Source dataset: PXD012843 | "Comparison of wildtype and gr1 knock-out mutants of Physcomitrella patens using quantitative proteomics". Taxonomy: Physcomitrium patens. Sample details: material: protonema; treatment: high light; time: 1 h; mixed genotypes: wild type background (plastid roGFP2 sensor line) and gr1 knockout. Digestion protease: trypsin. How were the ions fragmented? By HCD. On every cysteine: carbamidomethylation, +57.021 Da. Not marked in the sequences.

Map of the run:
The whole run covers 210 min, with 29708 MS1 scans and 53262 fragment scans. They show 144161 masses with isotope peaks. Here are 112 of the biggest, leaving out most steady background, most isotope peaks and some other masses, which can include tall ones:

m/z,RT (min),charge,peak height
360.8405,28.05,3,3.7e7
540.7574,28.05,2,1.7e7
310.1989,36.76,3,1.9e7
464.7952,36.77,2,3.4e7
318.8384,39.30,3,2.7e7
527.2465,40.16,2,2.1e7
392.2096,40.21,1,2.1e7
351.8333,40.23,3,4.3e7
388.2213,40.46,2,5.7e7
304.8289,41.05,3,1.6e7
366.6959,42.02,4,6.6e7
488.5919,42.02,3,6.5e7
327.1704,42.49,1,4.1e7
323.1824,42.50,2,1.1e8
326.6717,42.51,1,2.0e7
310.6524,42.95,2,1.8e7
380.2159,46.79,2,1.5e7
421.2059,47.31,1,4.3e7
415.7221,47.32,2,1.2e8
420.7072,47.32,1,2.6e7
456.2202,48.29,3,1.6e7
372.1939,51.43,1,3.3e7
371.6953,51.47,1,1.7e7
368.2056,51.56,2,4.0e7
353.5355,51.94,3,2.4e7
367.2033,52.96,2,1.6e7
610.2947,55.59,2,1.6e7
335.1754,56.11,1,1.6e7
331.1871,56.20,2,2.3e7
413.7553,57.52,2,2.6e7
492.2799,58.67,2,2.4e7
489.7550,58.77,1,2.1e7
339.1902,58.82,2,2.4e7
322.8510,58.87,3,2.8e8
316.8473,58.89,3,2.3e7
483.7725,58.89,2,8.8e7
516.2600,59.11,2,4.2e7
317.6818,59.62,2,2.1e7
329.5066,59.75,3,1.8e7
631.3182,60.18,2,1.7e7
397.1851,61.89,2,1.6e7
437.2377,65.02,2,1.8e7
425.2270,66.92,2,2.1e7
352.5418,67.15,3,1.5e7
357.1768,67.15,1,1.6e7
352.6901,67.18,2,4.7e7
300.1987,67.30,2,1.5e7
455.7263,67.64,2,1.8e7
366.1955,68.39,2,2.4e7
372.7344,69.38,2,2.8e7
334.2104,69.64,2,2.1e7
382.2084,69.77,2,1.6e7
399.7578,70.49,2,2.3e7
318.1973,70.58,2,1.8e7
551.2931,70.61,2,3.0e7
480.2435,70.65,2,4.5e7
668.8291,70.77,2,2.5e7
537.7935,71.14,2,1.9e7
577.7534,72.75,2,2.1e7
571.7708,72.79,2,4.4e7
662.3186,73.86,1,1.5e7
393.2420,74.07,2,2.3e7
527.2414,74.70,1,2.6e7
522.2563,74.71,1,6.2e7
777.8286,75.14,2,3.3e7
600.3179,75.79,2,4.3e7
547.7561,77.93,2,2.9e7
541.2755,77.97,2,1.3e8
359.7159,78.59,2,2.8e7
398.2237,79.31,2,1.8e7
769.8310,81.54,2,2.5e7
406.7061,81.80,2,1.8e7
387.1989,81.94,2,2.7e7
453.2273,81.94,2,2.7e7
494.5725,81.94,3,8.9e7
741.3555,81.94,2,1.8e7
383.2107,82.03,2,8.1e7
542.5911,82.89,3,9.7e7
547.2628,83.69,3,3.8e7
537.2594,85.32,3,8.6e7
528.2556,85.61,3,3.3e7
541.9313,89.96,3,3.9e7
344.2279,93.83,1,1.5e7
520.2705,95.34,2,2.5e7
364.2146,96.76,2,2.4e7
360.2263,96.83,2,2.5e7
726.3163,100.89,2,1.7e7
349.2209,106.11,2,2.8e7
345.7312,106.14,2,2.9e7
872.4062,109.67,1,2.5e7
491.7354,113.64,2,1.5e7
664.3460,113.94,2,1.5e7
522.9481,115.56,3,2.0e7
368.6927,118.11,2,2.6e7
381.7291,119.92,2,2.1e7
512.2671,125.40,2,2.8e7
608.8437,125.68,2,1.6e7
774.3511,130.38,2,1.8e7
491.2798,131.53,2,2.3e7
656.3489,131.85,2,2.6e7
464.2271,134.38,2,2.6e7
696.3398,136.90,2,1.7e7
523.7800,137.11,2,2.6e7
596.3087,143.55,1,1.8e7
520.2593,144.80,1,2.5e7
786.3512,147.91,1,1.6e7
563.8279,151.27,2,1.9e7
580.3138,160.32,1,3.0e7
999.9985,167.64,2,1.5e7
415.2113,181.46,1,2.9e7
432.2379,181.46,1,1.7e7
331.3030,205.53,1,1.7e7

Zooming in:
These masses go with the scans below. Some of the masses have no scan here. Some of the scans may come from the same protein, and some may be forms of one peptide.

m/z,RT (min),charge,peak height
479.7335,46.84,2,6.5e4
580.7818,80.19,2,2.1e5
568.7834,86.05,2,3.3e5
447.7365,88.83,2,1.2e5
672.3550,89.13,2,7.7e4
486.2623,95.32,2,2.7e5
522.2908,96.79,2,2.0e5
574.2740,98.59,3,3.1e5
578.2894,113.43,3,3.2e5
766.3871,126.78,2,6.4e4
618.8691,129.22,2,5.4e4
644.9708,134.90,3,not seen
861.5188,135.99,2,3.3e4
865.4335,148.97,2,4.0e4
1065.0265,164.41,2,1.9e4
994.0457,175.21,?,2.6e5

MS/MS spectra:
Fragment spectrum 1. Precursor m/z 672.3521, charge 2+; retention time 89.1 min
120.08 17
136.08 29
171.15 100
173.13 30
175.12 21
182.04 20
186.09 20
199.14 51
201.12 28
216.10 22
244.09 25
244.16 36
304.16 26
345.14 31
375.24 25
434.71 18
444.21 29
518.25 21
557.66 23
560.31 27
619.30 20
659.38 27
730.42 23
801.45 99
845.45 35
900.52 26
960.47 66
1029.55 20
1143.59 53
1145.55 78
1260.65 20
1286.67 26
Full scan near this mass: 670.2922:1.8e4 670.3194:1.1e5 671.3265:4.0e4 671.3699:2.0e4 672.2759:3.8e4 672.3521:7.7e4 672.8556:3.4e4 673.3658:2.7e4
Fragment assignments:
| m/z | ion |
|---|---|
| 175.12 | y(1) +R |
| 375.24 | y(3) +IS |
| 560.31 | y(5) +NA |
| 659.38 | y(6) +V |
| 730.42 | y(7) +A |
| 845.45 | y(8) +D |
| 960.47 | y(9) +D |
| 1145.55 | y(11) +GQ |
| 199.14 | b(2) +VV |
| 171.15 | a(2) |
| 173.13 | IS-CO internal |
| 186.09 | GQ internal |
| 201.12 | IS internal |
| 216.10 | QD-CO internal |
| 244.09 | QD internal |
Peptide call: VVGQDDAVNAISR (99%)
From: Clp R domain-containing protein (LOC112273936, A0A2K1IQS7)

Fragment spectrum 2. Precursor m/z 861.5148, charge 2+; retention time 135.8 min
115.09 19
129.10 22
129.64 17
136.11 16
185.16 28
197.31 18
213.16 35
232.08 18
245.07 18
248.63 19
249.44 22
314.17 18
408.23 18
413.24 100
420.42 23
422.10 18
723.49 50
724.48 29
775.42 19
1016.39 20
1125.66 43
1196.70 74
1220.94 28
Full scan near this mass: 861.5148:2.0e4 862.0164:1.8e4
Fragment assignments:
| m/z | ion |
|---|---|
| 723.49 | y(6) |
| 1125.66 | y(10) |
| 1196.70 | y(11) +A |
| 213.16 | b(2) +VL |
| 413.24 | b(4) +EA |
| 129.10 | y(1)-H2O |
| 185.16 | a(2) |
| 314.17 | LEA internal |
Peptide call: VLEAIAETTAPLRPLK (90%)
From: RRM domain-containing protein (LOC112287837, A0A7I4A2A4)

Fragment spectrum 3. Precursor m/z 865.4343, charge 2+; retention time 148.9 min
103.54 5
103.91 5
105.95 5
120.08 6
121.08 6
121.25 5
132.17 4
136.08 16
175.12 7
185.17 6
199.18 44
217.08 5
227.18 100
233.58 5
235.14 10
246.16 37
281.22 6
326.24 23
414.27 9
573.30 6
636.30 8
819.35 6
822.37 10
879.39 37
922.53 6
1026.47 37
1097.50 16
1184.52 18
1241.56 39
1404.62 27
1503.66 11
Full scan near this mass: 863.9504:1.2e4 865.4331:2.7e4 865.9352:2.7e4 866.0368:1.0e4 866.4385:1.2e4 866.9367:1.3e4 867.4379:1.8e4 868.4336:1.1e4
Fragment assignments:
| m/z | ion |
|---|---|
| 175.12 | y(1) +R |
| 246.16 | y(2) +A |
| 636.30 | y(5) +FQD |
| 822.37 | y(7) +GE |
| 879.39 | y(8) +G |
| 1026.47 | y(9) +F |
| 1097.50 | y(10) +A |
| 1184.52 | y(11) +S |
| 1241.56 | y(12) +G |
| 1404.62 | y(13) +Y |
| 227.18 | b(2) +IL |
| 326.24 | b(3) +V |
| 199.18 | a(2) |
| 120.08 | immonium F |
| 136.08 | immonium Y |
Peptide call: ILVYGSAFGGEFQDAR (99%)
From: Glutathione reductase (LOC112282001, A9STA0)

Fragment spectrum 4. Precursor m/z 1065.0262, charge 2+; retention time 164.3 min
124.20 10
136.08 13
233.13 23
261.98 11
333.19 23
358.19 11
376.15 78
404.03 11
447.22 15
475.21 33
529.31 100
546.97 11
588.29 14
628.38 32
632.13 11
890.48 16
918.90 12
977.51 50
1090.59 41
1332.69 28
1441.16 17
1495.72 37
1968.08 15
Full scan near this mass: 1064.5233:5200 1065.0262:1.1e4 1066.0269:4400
Fragment assignments:
| m/z | ion |
|---|---|
| 333.19 | y(3) +GTR |
| 529.31 | y(5) +PV |
| 628.38 | y(6) +V |
| 890.48 | y(8) +FD |
| 977.51 | y(9) +S |
| 1090.59 | y(10) +L |
| 1332.69 | y(12) +NQ |
| 376.15 | PYD internal |
| 475.21 | PYDV internal |
| 136.08 | immonium Y |
Peptide call: SAPYDVYNQLSFDVPVGTR with an M+1 precursor (90%)
From: NADH dehydrogenase [ubiquinone] iron-sulfur protein 2 (nad7, Q9G6N7)

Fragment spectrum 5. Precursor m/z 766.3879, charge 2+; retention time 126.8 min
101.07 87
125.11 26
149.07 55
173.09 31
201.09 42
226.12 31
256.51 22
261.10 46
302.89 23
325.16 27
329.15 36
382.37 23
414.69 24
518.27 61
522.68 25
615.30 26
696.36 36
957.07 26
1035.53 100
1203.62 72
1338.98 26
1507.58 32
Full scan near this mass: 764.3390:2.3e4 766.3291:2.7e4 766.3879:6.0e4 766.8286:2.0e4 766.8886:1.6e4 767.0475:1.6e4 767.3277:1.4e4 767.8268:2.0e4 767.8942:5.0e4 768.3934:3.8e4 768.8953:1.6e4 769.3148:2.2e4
Fragment assignments:
| m/z | ion |
|---|---|
| 696.36 | y(6) |
| 1035.53 | y(9) +PEL |
| 518.27 | y(9)²⁺ |
| 1203.62 | y(11) +PA |
| 201.09 | b(2) +AE |
| 329.15 | b(3) +Q |
| 173.09 | a(2) |
| 226.12 | QP internal |
| 101.07 | immonium Q |
Peptide call: AEQPAPELDGYLTK (90%)
From: Uncharacterized protein (LOC112282516, A9TPY0)

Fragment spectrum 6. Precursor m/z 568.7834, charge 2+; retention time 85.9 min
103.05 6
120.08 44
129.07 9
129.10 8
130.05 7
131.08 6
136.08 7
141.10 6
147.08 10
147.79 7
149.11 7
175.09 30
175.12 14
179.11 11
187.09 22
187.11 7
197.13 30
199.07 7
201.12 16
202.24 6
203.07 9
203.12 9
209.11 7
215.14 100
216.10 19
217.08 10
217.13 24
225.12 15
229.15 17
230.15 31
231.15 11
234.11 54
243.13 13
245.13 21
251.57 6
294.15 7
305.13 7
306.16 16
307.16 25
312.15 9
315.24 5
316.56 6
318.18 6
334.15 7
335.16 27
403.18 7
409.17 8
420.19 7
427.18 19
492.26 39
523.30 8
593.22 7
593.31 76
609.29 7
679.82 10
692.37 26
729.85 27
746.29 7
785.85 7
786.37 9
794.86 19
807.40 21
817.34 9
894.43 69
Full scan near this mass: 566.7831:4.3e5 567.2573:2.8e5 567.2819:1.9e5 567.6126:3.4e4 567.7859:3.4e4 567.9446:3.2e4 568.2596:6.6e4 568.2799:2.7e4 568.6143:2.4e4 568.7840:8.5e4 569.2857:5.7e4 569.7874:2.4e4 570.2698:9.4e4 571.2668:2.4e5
Fragment assignments:
| m/z | ion |
|---|---|
| 175.12 | y(1) +R |
| 492.26 | y(4) +GPY |
| 593.31 | y(5) +T |
| 692.37 | y(6) +V |
| 807.40 | y(7) +D |
| 894.43 | y(8) +S |
| 243.13 | b(2) +EI |
| 225.12 | b(2)-H2O |
| 312.15 | b(3)-H2O |
| 427.18 | b(4)-H2O |
| 215.14 | a(2) |
| 403.18 | SDVT internal |
| 136.08 | immonium Y |
Peptide call: EISDVTGPYR (99%)
From: RRM domain-containing protein (LOC112287837, A0A7I4A2A4)

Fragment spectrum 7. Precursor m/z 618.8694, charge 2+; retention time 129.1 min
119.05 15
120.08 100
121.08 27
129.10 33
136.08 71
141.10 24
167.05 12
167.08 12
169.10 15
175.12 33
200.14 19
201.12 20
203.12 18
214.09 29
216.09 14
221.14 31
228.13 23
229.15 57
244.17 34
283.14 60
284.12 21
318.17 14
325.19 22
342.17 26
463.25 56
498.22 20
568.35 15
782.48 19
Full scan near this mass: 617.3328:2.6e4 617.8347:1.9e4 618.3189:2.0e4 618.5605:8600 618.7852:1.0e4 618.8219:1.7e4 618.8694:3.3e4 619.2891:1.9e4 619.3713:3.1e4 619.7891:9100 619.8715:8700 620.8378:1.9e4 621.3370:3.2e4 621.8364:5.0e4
Fragment assignments:
| m/z | ion |
|---|---|
| 244.17 | y(2) +PK |
| 568.35 | y(5) +PQV |
| 782.48 | y(7) +TL |
| 228.13 | b(2) +LN |
| 342.17 | b(3) +N |
| 129.10 | y(1)-H2O |
| 200.14 | a(2) |
Peptide call: LNNITLPQVPK (85%)
From: 6-phosphogluconate dehydrogenase NADP-binding domain-containing protein (LOC112281279, A0A2K1KPQ4)

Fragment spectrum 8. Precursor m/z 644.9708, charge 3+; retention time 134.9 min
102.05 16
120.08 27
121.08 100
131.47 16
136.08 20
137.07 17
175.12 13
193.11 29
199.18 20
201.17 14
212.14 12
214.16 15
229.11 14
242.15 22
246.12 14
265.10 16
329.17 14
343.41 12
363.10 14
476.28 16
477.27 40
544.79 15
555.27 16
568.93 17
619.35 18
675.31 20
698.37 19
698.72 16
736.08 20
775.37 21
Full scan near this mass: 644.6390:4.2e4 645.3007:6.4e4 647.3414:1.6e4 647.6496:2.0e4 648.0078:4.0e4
Fragment assignments: nothing assigned
Peptide call: unknown

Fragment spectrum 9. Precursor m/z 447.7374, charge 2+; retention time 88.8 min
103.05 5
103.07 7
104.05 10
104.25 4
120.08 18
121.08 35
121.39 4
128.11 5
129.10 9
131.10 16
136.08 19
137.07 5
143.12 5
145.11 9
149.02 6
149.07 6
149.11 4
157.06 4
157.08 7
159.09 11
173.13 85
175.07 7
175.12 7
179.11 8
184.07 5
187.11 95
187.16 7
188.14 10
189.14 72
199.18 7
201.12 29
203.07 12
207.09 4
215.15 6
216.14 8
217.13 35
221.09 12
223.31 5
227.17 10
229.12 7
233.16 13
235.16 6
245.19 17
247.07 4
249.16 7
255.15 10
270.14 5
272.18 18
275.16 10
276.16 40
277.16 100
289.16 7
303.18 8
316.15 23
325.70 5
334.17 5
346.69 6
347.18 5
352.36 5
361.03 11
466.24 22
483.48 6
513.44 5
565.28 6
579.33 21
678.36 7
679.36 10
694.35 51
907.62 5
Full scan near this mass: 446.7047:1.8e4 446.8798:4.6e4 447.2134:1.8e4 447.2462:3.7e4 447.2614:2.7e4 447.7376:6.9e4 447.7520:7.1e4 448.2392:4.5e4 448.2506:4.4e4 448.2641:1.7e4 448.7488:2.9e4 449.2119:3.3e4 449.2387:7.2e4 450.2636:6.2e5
Fragment assignments:
| m/z | ion |
|---|---|
| 175.12 | y(1) +R |
| 303.18 | y(3) +AG |
| 466.24 | y(4) +Y |
| 579.33 | y(5) +L |
| 694.35 | y(6) +D |
| 201.12 | b(2) +SL |
| 316.15 | b(3) +D |
| 173.13 | a(2) |
| 136.08 | immonium Y |
Peptide call: SLDLYAGR (98%)
From: 6-phosphogluconate dehydrogenase NADP-binding domain-containing protein (LOC112281279, A0A2K1KPQ4)

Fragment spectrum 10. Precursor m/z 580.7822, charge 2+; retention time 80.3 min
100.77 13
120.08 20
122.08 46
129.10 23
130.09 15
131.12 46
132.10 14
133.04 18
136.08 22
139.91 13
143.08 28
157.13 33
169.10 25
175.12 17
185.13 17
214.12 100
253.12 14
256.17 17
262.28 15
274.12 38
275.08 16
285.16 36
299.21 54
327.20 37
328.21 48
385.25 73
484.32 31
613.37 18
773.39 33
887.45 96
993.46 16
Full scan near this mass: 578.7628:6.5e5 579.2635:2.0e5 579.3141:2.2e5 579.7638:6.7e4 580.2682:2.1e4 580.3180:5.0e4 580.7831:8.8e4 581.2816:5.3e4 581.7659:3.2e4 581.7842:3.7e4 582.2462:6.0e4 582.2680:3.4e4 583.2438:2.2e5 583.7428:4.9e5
Fragment assignments:
| m/z | ion |
|---|---|
| 175.12 | y(1) +R |
| 385.25 | y(3) +PL |
| 484.32 | y(4) +V |
| 613.37 | y(5) +E |
| 773.39 | y(6) +C |
| 887.45 | y(7) +N |
| 274.12 | b(2) +LC |
| 133.04 | immonium C(cam) |
Peptide call: LCNCEVPLR (99%)
From: NADH dehydrogenase [ubiquinone] iron-sulfur protein 2 (nad7, Q9G6N7)

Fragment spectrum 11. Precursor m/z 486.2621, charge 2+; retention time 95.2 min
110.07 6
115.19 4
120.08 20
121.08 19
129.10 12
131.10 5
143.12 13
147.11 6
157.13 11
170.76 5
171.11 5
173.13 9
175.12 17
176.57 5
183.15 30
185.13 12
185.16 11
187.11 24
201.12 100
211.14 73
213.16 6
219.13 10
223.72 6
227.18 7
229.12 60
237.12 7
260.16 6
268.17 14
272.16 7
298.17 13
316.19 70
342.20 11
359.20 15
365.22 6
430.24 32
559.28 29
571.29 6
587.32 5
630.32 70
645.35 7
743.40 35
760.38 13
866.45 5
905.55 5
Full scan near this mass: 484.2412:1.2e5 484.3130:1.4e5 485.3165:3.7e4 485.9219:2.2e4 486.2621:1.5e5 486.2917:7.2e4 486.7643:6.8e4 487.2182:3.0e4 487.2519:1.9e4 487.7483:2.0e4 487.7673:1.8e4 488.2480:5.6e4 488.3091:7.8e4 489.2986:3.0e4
Fragment assignments:
| m/z | ion |
|---|---|
| 175.12 | y(1) +R |
| 359.20 | y(3) +PS |
| 430.24 | y(4) +A |
| 559.28 | y(5) +E |
| 630.32 | y(6) +A |
| 743.40 | y(7) +L |
| 229.12 | b(2) +DL |
| 342.20 | b(3) +L |
| 201.12 | a(2) |
| 157.13 | LA-CO internal |
| 185.13 | LA internal |
| 227.18 | LL internal |
Peptide call: DLLAEAPSR (99%)
From: RRM domain-containing protein (LOC112287837, A0A7I4A2A4)

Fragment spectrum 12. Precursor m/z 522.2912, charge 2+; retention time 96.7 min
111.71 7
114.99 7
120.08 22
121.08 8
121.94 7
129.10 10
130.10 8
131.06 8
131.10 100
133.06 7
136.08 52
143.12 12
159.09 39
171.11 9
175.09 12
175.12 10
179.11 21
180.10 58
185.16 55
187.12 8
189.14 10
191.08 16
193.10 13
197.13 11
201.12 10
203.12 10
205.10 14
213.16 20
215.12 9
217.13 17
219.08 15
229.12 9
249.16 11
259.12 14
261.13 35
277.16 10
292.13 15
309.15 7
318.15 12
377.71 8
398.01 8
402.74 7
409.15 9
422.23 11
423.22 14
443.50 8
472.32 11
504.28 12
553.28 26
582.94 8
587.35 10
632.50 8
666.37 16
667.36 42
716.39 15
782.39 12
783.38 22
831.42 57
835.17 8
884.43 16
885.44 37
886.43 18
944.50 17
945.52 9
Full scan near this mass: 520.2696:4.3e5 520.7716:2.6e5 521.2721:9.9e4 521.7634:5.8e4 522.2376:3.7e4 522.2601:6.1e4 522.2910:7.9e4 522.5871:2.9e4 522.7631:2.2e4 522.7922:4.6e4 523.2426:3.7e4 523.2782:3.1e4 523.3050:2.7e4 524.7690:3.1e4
Fragment assignments:
| m/z | ion |
|---|---|
| 175.12 | y(1) +R |
| 472.32 | y(4) +VVV |
| 587.35 | y(5) +D |
| 716.39 | y(6) +E |
| 831.42 | y(7) +D |
| 944.50 | y(8) +L |
| 213.16 | b(2) +VL |
| 185.16 | a(2) |
Peptide call: VLDEDVVVR (99%)
From: Uncharacterized protein (LOC112282516, A9TPY0)

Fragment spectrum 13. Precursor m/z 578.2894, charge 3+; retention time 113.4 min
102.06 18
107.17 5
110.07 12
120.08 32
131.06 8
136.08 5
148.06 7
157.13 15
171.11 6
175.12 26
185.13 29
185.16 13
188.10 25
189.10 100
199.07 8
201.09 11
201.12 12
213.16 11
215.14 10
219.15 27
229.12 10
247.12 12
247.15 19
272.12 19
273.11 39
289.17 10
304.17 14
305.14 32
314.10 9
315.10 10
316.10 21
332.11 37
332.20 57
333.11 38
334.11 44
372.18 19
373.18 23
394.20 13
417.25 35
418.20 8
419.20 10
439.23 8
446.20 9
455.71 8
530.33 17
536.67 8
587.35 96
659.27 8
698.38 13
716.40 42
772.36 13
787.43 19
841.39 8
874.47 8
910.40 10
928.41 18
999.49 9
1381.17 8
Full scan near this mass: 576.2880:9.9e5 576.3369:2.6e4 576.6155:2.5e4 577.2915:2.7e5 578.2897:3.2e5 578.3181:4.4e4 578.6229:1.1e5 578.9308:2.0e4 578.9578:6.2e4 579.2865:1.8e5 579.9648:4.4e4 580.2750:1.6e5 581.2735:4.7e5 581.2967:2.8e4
Fragment assignments:
| m/z | ion |
|---|---|
| 175.12 | y(1) +R |
| 304.17 | y(2) +E |
| 417.25 | y(3) +L |
| 530.33 | y(4) +L |
| 587.35 | y(5) +G |
| 716.40 | y(6) +E |
| 787.43 | y(7) +A |
| 874.47 | y(8) +S |
| 215.14 | b(2) +IT |
| 439.23 | b(4) +SH |
| 772.36 | b(7) +FGE |
| 698.38 | y(6)-H2O |
| 841.39 | b(8)-H2O |
| 928.41 | b(9)-H2O |
| 102.06 | immonium E |
| 110.07 | immonium H |
| 120.08 | immonium F |
Peptide call: ITSHFGESSAEGLLER (99%)
From: Aspartyl aminopeptidase (LOC112286821, A0A2K1K2L2)

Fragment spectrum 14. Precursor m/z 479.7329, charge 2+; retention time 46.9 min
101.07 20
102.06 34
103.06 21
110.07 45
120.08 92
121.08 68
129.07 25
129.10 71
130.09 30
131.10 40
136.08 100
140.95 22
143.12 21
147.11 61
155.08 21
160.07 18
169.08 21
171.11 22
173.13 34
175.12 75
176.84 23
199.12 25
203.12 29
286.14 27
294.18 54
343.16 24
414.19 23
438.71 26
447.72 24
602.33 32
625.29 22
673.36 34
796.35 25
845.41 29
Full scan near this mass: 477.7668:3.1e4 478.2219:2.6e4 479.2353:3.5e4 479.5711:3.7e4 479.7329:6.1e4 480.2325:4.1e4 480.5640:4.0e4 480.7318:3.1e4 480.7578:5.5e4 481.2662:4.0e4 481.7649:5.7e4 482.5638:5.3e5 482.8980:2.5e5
Fragment assignments: nothing assigned
Peptide call: unknown

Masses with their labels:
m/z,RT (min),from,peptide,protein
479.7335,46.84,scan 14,no label,-
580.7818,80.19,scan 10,LCNCEVPLR,nad7
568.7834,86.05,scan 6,EISDVTGPYR,RRM domain-containing protein (A0A7I4A2A4)
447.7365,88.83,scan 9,SLDLYAGR,6-phosphogluconate dehydrogenase NADP-binding domain-containing protein (A0A2K1KPQ4)
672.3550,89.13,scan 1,VVGQDDAVNAISR,Clp R domain-containing protein (A0A2K1IQS7)
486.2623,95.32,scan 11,DLLAEAPSR,RRM domain-containing protein (A0A7I4A2A4)
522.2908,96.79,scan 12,VLDEDVVVR,Uncharacterized protein (A9TPY0)
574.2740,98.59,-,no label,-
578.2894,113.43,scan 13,ITSHFGESSAEGLLER,Aspartyl aminopeptidase (A0A2K1K2L2)
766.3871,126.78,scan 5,AEQPAPELDGYLTK,Uncharacterized protein (A9TPY0)
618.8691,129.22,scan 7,LNNITLPQVPK,6-phosphogluconate dehydrogenase NADP-binding domain-containing protein (A0A2K1KPQ4)
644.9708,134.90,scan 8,no label,-
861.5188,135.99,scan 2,VLEAIAETTAPLRPLK,RRM domain-containing protein (A0A7I4A2A4)
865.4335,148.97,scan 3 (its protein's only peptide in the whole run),ILVYGSAFGGEFQDAR,Glutathione reductase (A9STA0) (rests on one peptide)
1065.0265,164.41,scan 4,SAPYDVYNQLSFDVPVGTR with an M+1 precursor,nad7
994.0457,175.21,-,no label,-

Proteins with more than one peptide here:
- Scans 2, 6 and 11: 3 peptides of RRM domain-containing protein (LOC112287837, A0A7I4A2A4). These scans cover residues 404-413 and 533-557 of its 558 residues.
- Scans 4 and 10: 2 peptides of NADH dehydrogenase [ubiquinone] iron-sulfur protein 2 (nad7, Q9G6N7). These scans cover residues 88-96 and 235-253 of its 393 residues.
- Scans 5 and 12: 2 peptides of Uncharacterized protein (LOC112282516, A9TPY0). These scans cover residues 592-605 and 641-649 of its 726 residues.
- Scans 7 and 9: 2 peptides of 6-phosphogluconate dehydrogenase NADP-binding domain-containing protein (LOC112281279, A0A2K1KPQ4). These scans cover residues 285-292 and 358-368 of its 368 residues.